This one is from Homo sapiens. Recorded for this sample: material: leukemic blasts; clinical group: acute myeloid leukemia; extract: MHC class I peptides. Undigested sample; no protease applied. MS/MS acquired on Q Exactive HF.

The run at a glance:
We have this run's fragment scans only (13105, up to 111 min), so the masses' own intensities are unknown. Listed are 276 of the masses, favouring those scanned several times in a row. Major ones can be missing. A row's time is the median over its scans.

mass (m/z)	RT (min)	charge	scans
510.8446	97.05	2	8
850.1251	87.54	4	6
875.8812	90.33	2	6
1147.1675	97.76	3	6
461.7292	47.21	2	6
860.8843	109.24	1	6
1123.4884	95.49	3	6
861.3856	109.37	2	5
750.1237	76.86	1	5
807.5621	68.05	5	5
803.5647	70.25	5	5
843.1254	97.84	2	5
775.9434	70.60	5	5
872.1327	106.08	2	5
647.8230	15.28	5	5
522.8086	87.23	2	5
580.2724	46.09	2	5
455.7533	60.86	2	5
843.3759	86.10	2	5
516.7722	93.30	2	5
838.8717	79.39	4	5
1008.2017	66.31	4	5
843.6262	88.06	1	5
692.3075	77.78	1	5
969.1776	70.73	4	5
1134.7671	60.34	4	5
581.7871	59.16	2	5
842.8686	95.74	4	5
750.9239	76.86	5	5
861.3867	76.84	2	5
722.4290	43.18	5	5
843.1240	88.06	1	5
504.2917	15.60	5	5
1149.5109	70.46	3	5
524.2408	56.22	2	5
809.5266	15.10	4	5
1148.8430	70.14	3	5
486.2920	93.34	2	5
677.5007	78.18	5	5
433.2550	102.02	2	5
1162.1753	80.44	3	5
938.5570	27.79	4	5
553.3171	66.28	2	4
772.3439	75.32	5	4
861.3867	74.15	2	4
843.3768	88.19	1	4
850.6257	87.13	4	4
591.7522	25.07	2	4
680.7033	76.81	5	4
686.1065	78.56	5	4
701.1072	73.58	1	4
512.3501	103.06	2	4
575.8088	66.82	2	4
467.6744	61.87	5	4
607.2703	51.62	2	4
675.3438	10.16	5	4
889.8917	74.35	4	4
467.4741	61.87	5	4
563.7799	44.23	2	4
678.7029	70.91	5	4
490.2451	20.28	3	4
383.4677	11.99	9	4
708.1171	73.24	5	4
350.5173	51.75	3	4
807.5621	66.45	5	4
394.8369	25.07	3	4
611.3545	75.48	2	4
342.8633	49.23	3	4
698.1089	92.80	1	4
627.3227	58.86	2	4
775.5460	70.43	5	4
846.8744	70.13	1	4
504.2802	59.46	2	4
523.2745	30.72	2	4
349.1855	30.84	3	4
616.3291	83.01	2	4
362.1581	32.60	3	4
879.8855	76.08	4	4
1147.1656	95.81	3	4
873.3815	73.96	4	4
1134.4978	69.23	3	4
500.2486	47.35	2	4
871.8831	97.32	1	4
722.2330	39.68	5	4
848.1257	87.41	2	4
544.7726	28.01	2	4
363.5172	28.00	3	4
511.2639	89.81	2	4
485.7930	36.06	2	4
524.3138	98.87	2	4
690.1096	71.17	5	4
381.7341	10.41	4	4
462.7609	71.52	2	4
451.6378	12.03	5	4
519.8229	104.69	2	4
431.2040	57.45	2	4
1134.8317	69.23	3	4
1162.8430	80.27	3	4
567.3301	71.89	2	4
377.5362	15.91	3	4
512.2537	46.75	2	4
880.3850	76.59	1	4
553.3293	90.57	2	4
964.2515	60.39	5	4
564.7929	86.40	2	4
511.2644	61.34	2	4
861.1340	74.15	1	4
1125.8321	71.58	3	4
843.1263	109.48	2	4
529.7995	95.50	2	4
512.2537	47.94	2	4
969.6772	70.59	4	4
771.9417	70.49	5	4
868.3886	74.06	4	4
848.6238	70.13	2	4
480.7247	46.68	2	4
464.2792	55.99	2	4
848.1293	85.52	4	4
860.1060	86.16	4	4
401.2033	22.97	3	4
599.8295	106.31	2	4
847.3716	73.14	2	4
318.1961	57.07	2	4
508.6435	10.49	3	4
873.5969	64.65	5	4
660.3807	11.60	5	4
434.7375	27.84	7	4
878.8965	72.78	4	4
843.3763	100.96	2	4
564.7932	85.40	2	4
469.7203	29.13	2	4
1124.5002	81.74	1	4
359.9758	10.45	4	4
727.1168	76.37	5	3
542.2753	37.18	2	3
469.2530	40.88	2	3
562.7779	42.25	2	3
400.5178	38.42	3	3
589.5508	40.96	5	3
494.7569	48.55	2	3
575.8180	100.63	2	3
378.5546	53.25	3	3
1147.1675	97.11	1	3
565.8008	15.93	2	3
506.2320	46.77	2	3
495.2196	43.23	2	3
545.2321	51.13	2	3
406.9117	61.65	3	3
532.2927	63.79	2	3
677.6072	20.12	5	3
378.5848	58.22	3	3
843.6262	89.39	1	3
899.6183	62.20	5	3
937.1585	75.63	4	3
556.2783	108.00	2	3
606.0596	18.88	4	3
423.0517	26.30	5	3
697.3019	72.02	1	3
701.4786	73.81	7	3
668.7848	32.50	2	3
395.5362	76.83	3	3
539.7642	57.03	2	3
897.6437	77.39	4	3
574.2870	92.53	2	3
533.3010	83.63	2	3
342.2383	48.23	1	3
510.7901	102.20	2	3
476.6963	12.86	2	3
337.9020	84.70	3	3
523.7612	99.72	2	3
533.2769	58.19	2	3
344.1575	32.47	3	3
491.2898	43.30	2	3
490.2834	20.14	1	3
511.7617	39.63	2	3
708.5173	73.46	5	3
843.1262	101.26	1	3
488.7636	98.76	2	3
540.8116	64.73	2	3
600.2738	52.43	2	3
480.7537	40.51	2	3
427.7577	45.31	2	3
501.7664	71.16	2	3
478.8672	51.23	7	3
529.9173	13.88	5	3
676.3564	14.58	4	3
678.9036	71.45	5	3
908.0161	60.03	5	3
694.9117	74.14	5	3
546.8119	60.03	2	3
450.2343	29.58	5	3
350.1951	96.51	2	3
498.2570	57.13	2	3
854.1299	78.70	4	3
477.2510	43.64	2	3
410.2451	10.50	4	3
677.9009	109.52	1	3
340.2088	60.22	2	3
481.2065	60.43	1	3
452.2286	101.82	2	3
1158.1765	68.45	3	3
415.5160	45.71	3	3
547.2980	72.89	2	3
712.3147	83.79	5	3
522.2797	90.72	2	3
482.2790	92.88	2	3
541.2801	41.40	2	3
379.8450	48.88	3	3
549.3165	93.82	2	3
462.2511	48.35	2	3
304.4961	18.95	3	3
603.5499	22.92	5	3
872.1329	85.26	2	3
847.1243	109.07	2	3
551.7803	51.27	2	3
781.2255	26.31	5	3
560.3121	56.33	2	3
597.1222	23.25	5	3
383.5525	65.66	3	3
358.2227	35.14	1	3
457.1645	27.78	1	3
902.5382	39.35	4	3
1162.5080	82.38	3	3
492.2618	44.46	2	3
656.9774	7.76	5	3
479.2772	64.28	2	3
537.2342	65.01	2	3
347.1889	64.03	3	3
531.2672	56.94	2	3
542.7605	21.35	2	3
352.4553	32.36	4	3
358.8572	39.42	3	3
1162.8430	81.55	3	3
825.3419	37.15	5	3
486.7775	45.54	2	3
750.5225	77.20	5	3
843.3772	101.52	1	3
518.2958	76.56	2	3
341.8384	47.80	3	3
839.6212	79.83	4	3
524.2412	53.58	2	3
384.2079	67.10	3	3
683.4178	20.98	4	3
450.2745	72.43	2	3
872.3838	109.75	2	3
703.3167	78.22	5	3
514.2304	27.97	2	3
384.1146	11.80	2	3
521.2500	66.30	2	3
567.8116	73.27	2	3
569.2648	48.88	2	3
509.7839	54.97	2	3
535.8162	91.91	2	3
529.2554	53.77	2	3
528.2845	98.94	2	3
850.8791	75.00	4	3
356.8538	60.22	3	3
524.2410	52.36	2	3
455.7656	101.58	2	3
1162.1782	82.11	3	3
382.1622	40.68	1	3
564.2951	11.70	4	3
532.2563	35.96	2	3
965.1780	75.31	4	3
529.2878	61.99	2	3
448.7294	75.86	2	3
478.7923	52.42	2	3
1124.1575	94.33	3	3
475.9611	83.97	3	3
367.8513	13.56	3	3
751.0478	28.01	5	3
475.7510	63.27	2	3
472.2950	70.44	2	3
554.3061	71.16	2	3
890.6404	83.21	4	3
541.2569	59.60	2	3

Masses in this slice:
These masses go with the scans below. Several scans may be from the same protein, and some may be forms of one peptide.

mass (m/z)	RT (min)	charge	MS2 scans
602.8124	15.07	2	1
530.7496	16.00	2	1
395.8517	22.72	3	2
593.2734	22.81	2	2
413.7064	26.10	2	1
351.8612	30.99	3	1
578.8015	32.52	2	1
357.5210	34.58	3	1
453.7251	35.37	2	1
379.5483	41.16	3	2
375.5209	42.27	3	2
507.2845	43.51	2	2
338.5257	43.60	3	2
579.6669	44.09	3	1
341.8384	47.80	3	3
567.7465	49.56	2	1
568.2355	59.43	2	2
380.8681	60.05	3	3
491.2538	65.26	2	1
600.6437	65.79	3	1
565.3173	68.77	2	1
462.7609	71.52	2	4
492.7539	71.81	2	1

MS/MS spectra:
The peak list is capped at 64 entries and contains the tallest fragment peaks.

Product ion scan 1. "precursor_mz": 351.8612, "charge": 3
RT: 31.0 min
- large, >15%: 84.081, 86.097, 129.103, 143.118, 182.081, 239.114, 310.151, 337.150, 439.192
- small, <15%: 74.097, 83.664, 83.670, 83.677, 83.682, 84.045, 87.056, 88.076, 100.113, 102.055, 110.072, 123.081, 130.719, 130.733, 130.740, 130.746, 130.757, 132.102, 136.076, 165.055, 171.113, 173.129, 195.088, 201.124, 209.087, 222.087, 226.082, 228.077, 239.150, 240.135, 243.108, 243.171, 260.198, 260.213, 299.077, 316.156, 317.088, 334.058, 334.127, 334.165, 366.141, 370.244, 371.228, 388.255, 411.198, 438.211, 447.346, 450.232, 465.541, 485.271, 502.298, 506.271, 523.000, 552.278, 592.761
Possible identities: {"THAEINQKL": "99%"}
Peaks accounted for:
  84.045 immonium E-H2O
  84.081 immonium K-NH3
  86.097 immonium L/I
  87.056 immonium N
  102.055 immonium E
  110.072 immonium H
  132.102 y1+
  239.114 b2+
  243.171 y2-NH3+
  260.198 y2+
  310.151 b3+
  370.244 y3-H2O+
  371.228 y3-NH3+
  388.255 y3+
  411.198 a4+
  439.192 b4+
  485.271 y4-NH3+
  502.298 y4+
  552.278 b5+

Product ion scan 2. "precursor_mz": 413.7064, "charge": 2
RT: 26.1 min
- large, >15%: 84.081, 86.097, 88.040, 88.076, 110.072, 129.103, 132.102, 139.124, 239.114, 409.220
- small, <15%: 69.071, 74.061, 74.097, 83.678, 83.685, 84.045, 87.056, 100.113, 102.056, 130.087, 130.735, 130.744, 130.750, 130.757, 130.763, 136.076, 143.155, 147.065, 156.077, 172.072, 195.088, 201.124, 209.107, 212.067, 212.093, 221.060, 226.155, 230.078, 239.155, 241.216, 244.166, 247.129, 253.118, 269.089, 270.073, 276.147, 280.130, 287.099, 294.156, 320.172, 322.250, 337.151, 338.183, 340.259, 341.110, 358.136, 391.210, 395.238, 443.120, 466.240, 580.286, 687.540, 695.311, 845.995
Possible identities: {"HTVAGNDI": "90%"}
Peaks accounted for:
  74.061 immonium T
  86.097 immonium L/I
  87.056 immonium N
  88.040 immonium D
  110.072 immonium H
  132.102 y1+
  172.072 int(GN)
  201.124 int(TV)
  230.078 int(ND)
  239.114 b2+
  247.129 y2+
  287.099 int(GND)
  320.172 b3-H2O+
  338.183 b3+
  358.136 int(AGND)
  391.210 b4-H2O+
  409.220 b4+
  466.240 b5+
  580.286 b6+
  695.311 b7+

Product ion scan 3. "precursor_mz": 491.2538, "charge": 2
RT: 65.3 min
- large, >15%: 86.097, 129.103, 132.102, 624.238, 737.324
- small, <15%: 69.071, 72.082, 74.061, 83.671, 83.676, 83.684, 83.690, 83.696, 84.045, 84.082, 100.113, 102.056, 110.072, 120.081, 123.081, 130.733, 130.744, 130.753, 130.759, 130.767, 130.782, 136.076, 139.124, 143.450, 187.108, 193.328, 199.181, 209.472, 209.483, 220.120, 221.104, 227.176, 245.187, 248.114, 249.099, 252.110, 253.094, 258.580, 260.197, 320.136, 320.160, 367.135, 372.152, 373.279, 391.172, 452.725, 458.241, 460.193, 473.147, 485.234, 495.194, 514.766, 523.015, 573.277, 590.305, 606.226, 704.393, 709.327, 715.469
Possible identities: {"DHNQEILL": "99%"}
Peaks accounted for:
  84.045 immonium E-H2O
  86.097 immonium L/I
  102.056 immonium E
  110.072 immonium H
  132.102 y1+
  227.176 y2-H2O+
  245.187 y2+
  252.110 int(HN)
  253.094 b2+
  367.135 b3+
  372.152 int(NQE)
  485.234 int(NQEI)
  495.194 b4+
  606.226 b5-H2O+
  624.238 b5+
  709.327 a6+
  737.324 b6+

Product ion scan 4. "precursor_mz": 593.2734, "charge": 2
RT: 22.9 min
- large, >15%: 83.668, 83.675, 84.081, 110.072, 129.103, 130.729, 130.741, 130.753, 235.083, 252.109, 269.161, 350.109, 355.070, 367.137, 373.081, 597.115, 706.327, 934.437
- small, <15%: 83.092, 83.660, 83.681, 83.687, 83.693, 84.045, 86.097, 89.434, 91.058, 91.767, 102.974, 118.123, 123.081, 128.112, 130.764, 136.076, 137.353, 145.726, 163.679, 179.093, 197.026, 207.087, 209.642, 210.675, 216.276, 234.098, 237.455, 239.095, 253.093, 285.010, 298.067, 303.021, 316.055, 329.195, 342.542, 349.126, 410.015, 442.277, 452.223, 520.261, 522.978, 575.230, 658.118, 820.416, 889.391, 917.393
Possible identities: {"NHDLGENHHL": "99%"}
Peaks accounted for:
  84.045 immonium E-H2O
  86.097 immonium L/I
  110.072 immonium H
  234.098 b2-H2O+
  235.083 b2-NH3+
  252.109 b2+
  253.093 int(HD)
  269.161 y2+
  349.126 b3-H2O+
  350.109 b3-NH3+
  367.137 b3+
  520.261 y4+
  706.327 y6+
  889.391 a8+
  917.393 b8+
  934.437 y8+

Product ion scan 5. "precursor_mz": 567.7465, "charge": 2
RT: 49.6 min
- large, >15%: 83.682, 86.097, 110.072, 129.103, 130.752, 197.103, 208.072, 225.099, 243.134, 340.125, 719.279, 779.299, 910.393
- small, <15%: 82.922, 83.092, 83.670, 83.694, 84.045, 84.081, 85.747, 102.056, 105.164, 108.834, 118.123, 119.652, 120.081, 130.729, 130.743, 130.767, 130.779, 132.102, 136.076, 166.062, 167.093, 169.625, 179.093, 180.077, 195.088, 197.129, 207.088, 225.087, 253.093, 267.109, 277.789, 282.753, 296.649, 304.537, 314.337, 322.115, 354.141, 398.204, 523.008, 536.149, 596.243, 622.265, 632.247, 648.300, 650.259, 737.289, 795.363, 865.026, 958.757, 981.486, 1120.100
Possible identities: {"SHDFYSHEL": "99%"}
Peaks accounted for:
  84.045 immonium E-H2O
  86.097 immonium L/I
  102.056 immonium E
  110.072 immonium H
  120.081 immonium F
  132.102 y1+
  136.076 immonium Y
  197.103 a2+
  207.088 b2-H2O+
  225.099 b2+
  243.134 y2-H2O+
  253.093 int(HD)
  267.109 int(HE)
  322.115 b3-H2O+
  340.125 b3+
  354.141 int(SHE)
  398.204 y3+
  622.265 a5+
  632.247 b5-H2O+
  648.300 y5+
  650.259 b5+
  719.279 b6-H2O+
  737.289 b6+
  795.363 y6+
  910.393 y7+

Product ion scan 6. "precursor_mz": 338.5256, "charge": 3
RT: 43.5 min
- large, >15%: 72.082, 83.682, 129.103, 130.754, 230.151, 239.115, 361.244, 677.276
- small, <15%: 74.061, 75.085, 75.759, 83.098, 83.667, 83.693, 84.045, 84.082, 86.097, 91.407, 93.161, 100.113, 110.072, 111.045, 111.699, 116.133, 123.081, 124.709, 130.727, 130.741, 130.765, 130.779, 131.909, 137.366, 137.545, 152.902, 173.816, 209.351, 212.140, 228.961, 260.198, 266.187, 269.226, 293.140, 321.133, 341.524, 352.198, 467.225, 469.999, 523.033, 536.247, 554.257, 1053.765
Possible identities: {"THLDSVTKI": "99%"}
Peaks accounted for:
  72.082 immonium V
  74.061 a1+
  84.082 immonium K-NH3
  86.097 immonium L/I
  110.072 immonium H
  239.115 b2+
  260.198 y2+
  352.198 b3+
  361.244 y3+
  467.225 b4+
  536.247 b5-H2O+
  554.257 b5+

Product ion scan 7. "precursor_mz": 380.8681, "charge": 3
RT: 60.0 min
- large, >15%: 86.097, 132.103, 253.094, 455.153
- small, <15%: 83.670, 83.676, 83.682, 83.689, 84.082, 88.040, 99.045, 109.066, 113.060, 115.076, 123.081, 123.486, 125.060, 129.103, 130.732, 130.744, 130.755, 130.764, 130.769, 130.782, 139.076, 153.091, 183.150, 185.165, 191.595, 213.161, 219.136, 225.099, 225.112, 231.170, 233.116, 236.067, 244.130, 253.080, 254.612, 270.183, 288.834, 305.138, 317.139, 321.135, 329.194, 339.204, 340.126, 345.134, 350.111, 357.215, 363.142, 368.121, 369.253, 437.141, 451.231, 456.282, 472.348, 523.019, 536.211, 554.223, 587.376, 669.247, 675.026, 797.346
Possible identities: {"DHDSVDKIVI": "99%"}
Peaks accounted for:
  84.082 immonium K-NH3
  86.097 immonium L/I
  88.040 a1+
  132.103 y1+
  213.161 y2-H2O+
  225.099 a2+
  231.170 y2+
  244.130 int(DK)
  253.094 b2+
  340.126 a3+
  350.111 b3-H2O+
  357.215 int(DKI)
  368.121 b3+
  437.141 b4-H2O+
  455.153 b4+
  456.282 int(VDKI)
  472.348 y4+
  536.211 b5-H2O+
  554.223 b5+
  587.376 y5+
  669.247 b6+
  797.346 b7+

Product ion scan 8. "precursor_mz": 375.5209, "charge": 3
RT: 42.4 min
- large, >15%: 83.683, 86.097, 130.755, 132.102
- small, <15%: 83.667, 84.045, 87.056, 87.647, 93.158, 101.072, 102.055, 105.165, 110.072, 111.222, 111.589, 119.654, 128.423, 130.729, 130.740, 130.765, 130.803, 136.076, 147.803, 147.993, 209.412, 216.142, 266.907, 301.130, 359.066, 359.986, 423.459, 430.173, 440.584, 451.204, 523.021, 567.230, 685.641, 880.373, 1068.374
Possible identities: {"YHEHQANLL": "99%"}
Peaks accounted for:
  84.045 immonium E-H2O
  86.097 immonium L/I
  87.056 immonium N
  101.072 immonium Q
  102.055 immonium E
  110.072 immonium H
  132.102 y1+
  136.076 immonium Y
  301.130 b2+
  430.173 b3+
  451.204 int(HQAN)
  567.230 b4+
  880.373 b7+

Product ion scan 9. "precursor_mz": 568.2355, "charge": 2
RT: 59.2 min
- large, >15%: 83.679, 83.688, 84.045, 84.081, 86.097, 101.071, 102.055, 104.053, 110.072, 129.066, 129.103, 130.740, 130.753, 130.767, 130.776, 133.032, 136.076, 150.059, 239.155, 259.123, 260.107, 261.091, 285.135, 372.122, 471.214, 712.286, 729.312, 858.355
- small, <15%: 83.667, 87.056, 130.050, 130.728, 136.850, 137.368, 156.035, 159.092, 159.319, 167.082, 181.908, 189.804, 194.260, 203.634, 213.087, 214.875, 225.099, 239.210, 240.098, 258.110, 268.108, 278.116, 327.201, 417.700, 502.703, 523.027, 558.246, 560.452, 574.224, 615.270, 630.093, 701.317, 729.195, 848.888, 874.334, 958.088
Possible identities: {"FHWSGNEQM": "99%"}
Peaks accounted for:
  84.045 immonium E-H2O
  87.056 immonium N
  101.071 immonium Q
  102.055 immonium E
  104.053 immonium M
  110.072 immonium H
  150.059 y1+
  159.092 immonium W
  260.107 y2-H2O+
  261.091 y2-NH3+
  278.116 y2+
  285.135 b2+
  471.214 b3+
  558.246 b4+
  615.270 b5+
  701.317 a6+
  712.286 b6-NH3+
  729.312 b6+
  858.355 b7+

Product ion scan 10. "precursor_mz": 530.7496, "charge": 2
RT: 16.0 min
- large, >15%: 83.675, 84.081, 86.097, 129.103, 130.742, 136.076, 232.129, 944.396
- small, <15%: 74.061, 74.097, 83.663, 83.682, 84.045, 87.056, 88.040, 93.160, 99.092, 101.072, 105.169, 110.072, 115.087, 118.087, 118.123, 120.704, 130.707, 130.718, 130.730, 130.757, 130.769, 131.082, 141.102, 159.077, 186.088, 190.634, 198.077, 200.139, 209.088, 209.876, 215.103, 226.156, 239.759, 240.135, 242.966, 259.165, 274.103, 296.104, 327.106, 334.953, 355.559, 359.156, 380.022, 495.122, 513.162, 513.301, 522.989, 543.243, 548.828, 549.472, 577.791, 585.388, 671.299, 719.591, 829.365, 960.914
Possible identities: {"KDDPSQSANV": "90%"}
Peaks accounted for:
  84.045 immonium Q-NH3
  84.081 immonium K-NH3
  87.056 immonium N
  88.040 immonium D
  101.072 immonium Q
  118.087 y1+
  215.103 y2-NH3+
  232.129 y2+
  359.156 b3+
  543.243 b5+
  671.299 b6+
  829.365 b8+

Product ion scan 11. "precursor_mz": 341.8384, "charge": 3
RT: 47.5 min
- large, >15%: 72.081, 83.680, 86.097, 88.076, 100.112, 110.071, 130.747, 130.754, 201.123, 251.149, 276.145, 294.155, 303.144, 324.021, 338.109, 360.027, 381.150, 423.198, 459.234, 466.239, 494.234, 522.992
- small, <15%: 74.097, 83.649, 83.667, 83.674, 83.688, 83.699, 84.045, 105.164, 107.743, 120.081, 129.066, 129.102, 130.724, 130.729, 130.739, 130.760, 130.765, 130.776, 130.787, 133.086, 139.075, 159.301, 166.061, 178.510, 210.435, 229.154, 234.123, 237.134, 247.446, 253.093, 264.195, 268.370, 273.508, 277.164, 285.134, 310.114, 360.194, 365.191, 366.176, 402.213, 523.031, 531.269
Possible identities: {"IHDGAAGVHF": "99%"}
Peaks accounted for:
  72.081 immonium V
  86.097 immonium L/I
  110.071 immonium H
  120.081 immonium F
  129.066 int(GA)
  237.134 int(VH)
  251.149 b2+
  253.093 int(HD)
  285.134 y2-H2O+
  294.155 int(GVH)
  303.144 y2+
  310.114 int(HDG)
  365.191 int(AGVH)
  366.176 b3+
  381.150 int(HDGA)
  402.213 y3+
  423.198 b4+
  459.234 y4+
  466.239 a5+
  494.234 b5+

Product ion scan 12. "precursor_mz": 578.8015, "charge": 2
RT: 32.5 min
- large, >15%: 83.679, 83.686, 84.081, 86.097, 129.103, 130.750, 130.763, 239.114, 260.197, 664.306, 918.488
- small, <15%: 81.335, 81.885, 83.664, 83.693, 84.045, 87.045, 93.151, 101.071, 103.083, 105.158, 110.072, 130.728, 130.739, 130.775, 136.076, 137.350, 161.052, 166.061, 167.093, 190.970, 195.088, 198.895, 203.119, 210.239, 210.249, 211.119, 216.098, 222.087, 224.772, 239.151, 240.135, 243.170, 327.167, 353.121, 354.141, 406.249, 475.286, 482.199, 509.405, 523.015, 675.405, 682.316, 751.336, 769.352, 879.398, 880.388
Possible identities: {"THDQSISQKL": "99%"}
Peaks accounted for:
  84.045 immonium Q-NH3
  84.081 immonium K-NH3
  86.097 immonium L/I
  101.071 immonium Q
  110.072 immonium H
  211.119 a2+
  239.114 b2+
  243.170 y2-NH3+
  260.197 y2+
  354.141 b3+
  475.286 y4+
  482.199 b4+
  664.306 b6-H2O+
  675.405 y6+
  682.316 b6+
  751.336 b7-H2O+
  769.352 b7+
  879.398 b8-H2O+
  880.388 b8-NH3+
  918.488 y8+

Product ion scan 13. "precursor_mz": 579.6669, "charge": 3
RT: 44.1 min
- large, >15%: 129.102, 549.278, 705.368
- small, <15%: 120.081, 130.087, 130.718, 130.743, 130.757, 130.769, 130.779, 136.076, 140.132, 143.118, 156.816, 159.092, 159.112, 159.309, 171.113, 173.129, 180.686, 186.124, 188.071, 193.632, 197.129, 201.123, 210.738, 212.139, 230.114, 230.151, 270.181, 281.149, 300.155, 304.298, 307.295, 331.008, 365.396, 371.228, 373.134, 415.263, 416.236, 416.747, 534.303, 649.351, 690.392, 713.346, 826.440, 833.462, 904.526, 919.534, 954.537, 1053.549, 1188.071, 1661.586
Possible identities: {"IGVTKGKGYKGVTSRW": "90%"}
Peaks accounted for:
  136.076 immonium Y
  143.118 a2+
  159.092 immonium W
  171.113 b2+
  270.181 b3+
  371.228 b4+
  415.263 int(TKGK)
  549.278 y4+
  705.368 y6+
  833.462 y7+
  904.526 b9+
  1053.549 y9+

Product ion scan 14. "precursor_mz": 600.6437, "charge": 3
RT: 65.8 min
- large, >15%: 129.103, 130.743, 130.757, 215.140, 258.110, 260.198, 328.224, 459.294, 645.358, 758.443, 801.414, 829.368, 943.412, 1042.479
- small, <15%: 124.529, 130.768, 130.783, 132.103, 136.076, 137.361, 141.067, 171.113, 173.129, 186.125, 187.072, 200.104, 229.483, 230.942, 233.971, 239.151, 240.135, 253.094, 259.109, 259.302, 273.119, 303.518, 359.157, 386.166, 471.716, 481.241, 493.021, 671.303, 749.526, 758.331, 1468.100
Compared with scan 10, the neutral mass is about 739.42 Da heavier. The peaks in common include that scan's b3+, b6+ and b8+.
Possible identities: {"KDDPSQSANVLGEAQKL": "99%"}
Peaks accounted for:
  132.103 y1+
  171.113 int(LG)
  187.072 int(GE)
  200.104 int(AQ)
  258.110 int(GEA)
  260.198 y2+
  273.119 int(SAN)
  359.157 b3+
  386.166 int(GEAQ)
  459.294 y4+
  645.358 y6+
  671.303 b6+
  758.331 b7+
  758.443 y7+
  829.368 b8+
  943.412 b9+
  1042.479 b10+

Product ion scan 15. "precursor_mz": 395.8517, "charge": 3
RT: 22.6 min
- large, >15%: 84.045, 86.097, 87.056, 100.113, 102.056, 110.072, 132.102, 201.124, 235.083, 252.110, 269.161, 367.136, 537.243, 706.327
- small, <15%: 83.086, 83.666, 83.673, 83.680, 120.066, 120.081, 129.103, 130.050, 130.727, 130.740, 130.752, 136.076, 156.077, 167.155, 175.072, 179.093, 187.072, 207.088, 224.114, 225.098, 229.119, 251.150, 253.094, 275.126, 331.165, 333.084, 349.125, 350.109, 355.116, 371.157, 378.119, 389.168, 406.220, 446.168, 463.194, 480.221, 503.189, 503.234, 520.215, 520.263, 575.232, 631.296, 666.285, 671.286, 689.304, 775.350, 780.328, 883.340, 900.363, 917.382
Same neutral mass as scan 4, in a different charge state and at about the same time. The peaks in common include that scan's b2+, b3+, b8+, y2+, y4+ and y6+.
Possible identities: {"NHDLGENHHL": "99%"}
Peaks accounted for:
  84.045 immonium E-H2O
  86.097 immonium L/I
  87.056 a1+
  102.056 immonium E
  110.072 immonium H
  132.102 y1+
  187.072 int(GE)
  201.124 int(DL-CO)
  224.114 a2+
  225.098 int(HD-CO)
  229.119 int(DL)
  235.083 b2-NH3+
  251.150 y2-H2O+
  252.110 b2+
  253.094 int(HD)
  269.161 y2+
  275.126 int(HH)
  349.125 b3-H2O+
  350.109 b3-NH3+
  367.136 b3+
  389.168 int(NHH)
  406.220 y3+
  463.194 b4-NH3+
  480.221 b4+
  503.234 y4-NH3+
  520.215 b5-NH3+
  520.263 y4+
  537.243 b5+
  631.296 y5-H2O+
  666.285 b6+
  689.304 y6-NH3+
  706.327 y6+
  780.328 b7+
  900.363 b8-NH3+
  917.382 b8+

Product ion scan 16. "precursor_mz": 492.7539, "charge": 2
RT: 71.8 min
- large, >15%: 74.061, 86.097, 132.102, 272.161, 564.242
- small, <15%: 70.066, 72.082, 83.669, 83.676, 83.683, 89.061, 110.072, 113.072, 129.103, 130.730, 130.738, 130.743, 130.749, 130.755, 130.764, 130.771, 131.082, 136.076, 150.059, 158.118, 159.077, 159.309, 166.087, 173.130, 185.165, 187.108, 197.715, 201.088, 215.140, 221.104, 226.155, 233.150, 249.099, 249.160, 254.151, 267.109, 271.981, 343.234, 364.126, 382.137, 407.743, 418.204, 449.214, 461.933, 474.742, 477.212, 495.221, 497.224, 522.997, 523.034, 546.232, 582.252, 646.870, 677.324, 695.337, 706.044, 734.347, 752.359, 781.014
Possible identities: {"EHDLSLGTL": "99%"}
Peaks accounted for:
  74.061 immonium T
  86.097 immonium L/I
  110.072 immonium H
  131.082 int(GT-CO)
  132.102 y1+
  159.077 int(GT)
  215.140 y2-H2O+
  233.150 y2+
  249.099 b2-H2O+
  267.109 b2+
  272.161 y3-H2O+
  364.126 b3-H2O+
  382.137 b3+
  418.204 b8-H2O++
  477.212 b4-H2O+
  495.221 b4+
  564.242 b5-H2O+
  582.252 b5+
  677.324 b6-H2O+
  695.337 b6+
  734.347 b7-H2O+
  752.359 b7+

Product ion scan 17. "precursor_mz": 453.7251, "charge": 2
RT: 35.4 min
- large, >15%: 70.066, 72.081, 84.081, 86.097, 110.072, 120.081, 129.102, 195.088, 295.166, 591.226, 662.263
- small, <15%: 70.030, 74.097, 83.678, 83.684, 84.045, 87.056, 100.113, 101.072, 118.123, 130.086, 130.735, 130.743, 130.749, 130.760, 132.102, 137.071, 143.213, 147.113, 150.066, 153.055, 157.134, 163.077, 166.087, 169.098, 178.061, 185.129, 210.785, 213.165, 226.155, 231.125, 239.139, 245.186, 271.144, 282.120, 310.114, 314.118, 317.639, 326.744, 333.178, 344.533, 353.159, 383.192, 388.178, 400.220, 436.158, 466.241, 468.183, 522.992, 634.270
Possible identities: {"GHDGSHALL": "98%"}
Peaks accounted for:
  86.097 immonium L/I
  110.072 immonium H
  132.102 y1+
  195.088 b2+
  245.186 y2+
  282.120 a3+
  310.114 b3+
  353.159 int(GSHA)
  388.178 b8++
  436.158 b5-H2O+
  591.226 b6+
  634.270 a7+
  662.263 b7+

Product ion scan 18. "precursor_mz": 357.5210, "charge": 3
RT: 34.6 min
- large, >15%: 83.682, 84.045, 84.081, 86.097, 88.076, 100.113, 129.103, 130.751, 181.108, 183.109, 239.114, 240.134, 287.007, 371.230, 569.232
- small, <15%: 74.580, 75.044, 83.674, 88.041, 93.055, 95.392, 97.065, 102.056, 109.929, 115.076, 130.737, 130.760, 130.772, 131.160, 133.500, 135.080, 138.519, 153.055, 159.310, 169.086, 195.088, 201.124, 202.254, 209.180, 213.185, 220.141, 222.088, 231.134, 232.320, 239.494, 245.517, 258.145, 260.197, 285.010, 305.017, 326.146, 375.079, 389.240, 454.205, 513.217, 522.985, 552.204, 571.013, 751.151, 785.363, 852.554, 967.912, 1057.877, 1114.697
Possible identities: {"THSQDIEKL": "99%"}
Peaks accounted for:
  84.045 immonium E-H2O
  84.081 immonium K-NH3
  86.097 immonium L/I
  88.041 immonium D
  102.056 immonium E
  239.114 b2+
  260.197 y2+
  326.146 b3+
  371.230 y3-H2O+
  389.240 y3+
  454.205 b4+
  552.204 b5-NH3+
  569.232 b5+

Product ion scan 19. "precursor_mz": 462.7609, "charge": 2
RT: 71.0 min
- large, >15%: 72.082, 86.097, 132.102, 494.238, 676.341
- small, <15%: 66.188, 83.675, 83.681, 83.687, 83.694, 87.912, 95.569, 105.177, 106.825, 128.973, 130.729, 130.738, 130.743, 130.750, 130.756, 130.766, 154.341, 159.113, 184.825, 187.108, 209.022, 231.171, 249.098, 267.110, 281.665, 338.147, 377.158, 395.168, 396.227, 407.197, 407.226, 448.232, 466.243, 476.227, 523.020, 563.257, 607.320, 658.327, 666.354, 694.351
Possible identities: {"EHAGVISVL": "99%"}
Peaks accounted for:
  72.082 immonium V
  86.097 immonium L/I
  132.102 y1+
  159.113 int(SV-CO)
  187.108 int(SV)
  231.171 y2+
  249.098 b2-H2O+
  267.110 b2+
  338.147 b3+
  377.158 b4-H2O+
  395.168 b4+
  466.243 a5+
  476.227 b5-H2O+
  494.238 b5+
  607.320 b6+
  676.341 b7-H2O+
  694.351 b7+

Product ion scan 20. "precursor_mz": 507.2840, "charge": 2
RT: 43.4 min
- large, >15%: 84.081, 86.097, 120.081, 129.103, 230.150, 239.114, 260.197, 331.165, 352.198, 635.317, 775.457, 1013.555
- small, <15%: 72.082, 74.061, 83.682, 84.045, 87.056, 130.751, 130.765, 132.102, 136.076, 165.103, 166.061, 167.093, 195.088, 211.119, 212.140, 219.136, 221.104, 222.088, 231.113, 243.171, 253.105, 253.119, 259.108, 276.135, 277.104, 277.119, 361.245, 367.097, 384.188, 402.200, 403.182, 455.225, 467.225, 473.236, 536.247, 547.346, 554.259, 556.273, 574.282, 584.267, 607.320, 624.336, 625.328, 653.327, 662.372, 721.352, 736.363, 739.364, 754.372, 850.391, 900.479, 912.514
The same neutral mass as scan 6, in a different charge state and at about the same time. The peaks in common include that scan's b2+, b3+, b4+, b5+, y2+ and y3+.
Possible identities: {"THLDSVTKI": "99%"}
Peaks accounted for:
  72.082 immonium V
  74.061 a1+
  84.081 immonium K-NH3
  86.097 immonium L/I
  132.102 y1+
  211.119 a2+
  212.140 int(TK-H2O)
  221.104 b2-H2O+
  230.150 int(TK)
  239.114 b2+
  243.171 y2-NH3+
  260.197 y2+
  352.198 b3+
  361.245 y3+
  403.182 int(DSVT)
  467.225 b4+
  536.247 b5-H2O+
  547.346 y5+
  554.259 b5+
  625.328 a6+
  635.317 b6-H2O+
  653.327 b6+
  662.372 y6+
  736.363 b7-H2O+
  754.372 b7+
  775.457 y7+
  912.514 y8+

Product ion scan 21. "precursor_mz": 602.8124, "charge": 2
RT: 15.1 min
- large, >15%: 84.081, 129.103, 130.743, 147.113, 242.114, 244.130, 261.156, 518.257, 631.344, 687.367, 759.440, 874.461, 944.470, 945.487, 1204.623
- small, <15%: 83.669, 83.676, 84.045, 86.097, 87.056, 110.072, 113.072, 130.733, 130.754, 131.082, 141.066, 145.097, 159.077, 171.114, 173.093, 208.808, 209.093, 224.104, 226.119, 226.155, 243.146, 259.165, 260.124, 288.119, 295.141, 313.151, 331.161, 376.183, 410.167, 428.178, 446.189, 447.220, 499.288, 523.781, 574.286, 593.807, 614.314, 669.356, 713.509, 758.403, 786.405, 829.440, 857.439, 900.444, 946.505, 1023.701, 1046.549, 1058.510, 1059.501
Possible identities: {"GTTADKIAADNK": "99%"}
Peaks accounted for:
  84.081 immonium K-NH3
  86.097 immonium L/I
  87.056 immonium N
  129.103 y1-H2O+
  131.082 a2+
  141.066 b2-H2O+
  145.097 int(TA-CO)
  147.113 y1+
  159.077 b2+
  173.093 int(TA)
  242.114 b3-H2O+
  243.146 y2-H2O+
  244.130 y2-NH3+
  260.124 b3+
  261.156 y2+
  288.119 int(TAD)
  313.151 b4-H2O+
  331.161 b4+
  376.183 y3+
  428.178 b5-H2O+
  446.189 b5+
  447.220 y4+
  518.257 y5+
  523.781 y10++
  574.286 b6+
  593.807 precursor-H2O++
  614.314 y6-NH3+
  631.344 y6+
  669.356 b7-H2O+
  687.367 b7+
  758.403 b8+
  759.440 y7+
  829.440 b9+
  857.439 y8-NH3+
  874.461 y8+
  944.470 b10+
  1046.549 y10+
  1058.510 b11+
  1204.623 precursor+

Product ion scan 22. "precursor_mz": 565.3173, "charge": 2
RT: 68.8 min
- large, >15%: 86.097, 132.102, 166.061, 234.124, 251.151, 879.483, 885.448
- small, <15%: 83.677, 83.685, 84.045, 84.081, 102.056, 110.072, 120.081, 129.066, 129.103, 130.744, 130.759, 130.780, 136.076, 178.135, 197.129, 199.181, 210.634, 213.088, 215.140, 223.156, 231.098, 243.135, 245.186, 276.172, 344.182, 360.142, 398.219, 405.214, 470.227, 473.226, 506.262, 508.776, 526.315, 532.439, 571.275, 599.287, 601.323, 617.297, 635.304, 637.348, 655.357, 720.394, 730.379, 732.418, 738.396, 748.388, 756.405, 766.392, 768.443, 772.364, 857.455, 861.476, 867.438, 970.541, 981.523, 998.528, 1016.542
Possible identities: {"IHFKETEIL": "99%"}
Peaks accounted for:
  84.045 immonium E-H2O
  84.081 immonium K-NH3
  86.097 immonium L/I
  102.056 immonium E
  110.072 immonium H
  120.081 immonium F
  132.102 y1+
  213.088 int(ET-H2O)
  215.140 int(EI-CO)
  223.156 a2+
  231.098 int(ET)
  243.135 int(EI)
  245.186 y2+
  251.151 b2+
  276.172 int(FK)
  344.182 int(TEI)
  360.142 int(ETE)
  398.219 b3+
  405.214 int(FKE)
  473.226 int(ETEI)
  506.262 int(FKET)
  508.776 y8++
  526.315 b4+
  637.348 b5-H2O+
  655.357 b5+
  732.418 y6+
  738.396 b6-H2O+
  756.405 b6+
  857.455 a7+
  861.476 y7-H2O+
  867.438 b7-H2O+
  879.483 y7+
  885.448 b7+
  970.541 a8+
  998.528 b8+
  1016.542 y8+

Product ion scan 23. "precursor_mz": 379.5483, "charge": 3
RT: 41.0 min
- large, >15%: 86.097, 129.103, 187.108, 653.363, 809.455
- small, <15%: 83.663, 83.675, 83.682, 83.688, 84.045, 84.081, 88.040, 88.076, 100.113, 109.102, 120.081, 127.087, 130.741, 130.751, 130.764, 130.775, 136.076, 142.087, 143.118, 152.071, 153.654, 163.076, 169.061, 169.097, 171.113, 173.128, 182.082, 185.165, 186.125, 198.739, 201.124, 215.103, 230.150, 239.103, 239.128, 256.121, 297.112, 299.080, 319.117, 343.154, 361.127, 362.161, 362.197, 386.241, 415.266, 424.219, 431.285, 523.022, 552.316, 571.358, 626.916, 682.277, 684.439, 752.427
Possible identities: {"DVIGVTKGKGY": "99%"}
Peaks accounted for:
  84.081 immonium K-NH3
  86.097 immonium L/I
  88.040 a1+
  136.076 immonium Y
  143.118 int(IG-CO)
  171.113 int(IG)
  173.128 int(VT-CO)
  182.082 y1+
  186.125 int(KG)
  187.108 a2+
  201.124 int(VT)
  215.103 b2+
  230.150 int(TK)
  239.103 y2+
  386.241 int(GVTK)
  415.266 int(TKGK)
  424.219 y4+
  552.316 y5+
  653.363 y6+
  752.427 y7+
  809.455 y8+

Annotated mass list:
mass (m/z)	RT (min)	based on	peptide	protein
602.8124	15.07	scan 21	GTTADKIAADNK	spa of Staphylococcus aureus, a contaminant
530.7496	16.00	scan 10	KDDPSQSANV	spa of Staphylococcus aureus, a contaminant
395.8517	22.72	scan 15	NHDLGENHHL	PTBP1 (or a close relative)
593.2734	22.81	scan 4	NHDLGENHHL	PTBP1 (or a close relative)
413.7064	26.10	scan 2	HTVAGNDI	PI4KA
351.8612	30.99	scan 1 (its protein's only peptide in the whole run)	THAEINQKL	FAM120B (rests on one peptide)
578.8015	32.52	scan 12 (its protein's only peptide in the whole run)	THDQSISQKL	NUP205 (rests on one peptide)
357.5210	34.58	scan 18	THSQDIEKL	FES
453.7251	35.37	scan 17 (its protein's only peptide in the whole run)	GHDGSHALL	MYCBP2 (rests on one peptide)
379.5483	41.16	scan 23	DVIGVTKGKGY	RPL3
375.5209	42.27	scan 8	YHEHQANLL	SFPQ
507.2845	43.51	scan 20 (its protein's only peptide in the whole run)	THLDSVTKI	BRCC3 (rests on one peptide)
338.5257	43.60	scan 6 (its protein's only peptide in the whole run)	THLDSVTKI	BRCC3 (rests on one peptide)
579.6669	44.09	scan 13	IGVTKGKGYKGVTSRW	RPL3
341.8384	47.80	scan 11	IHDGAAGVHF	HNRNPF
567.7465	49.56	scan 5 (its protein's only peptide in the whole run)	SHDFYSHEL	MAP3K1 (rests on one peptide)
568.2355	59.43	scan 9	FHWSGNEQM	MAT2B
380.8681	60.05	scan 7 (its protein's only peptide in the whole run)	DHDSVDKIVI	HNRNPA1 (or a close relative) (rests on one peptide)
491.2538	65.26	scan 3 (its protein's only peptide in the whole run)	DHNQEILL	CARNMT1 (rests on one peptide)
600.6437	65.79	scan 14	KDDPSQSANVLGEAQKL	spa of Staphylococcus aureus, a contaminant
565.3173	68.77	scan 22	IHFKETEIL	MACF1
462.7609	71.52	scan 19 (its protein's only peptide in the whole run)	EHAGVISVL	LAMTOR5 (rests on one peptide)
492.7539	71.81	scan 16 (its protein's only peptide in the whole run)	EHDLSLGTL	GMIP (rests on one peptide)

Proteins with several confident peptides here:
- Scans 10, 14 and 21: 3 peptides of Immunoglobulin G-binding protein A (spa, P38507, Staphylococcus aureus), a common contaminant. These scans cover residues 69-85 and 431-442 of its 508 residues.
- Scans 13 and 23: 2 peptides of Large ribosomal subunit protein uL3 (RPL3, P39023). These scans cover residues 218-235 of its 403 residues.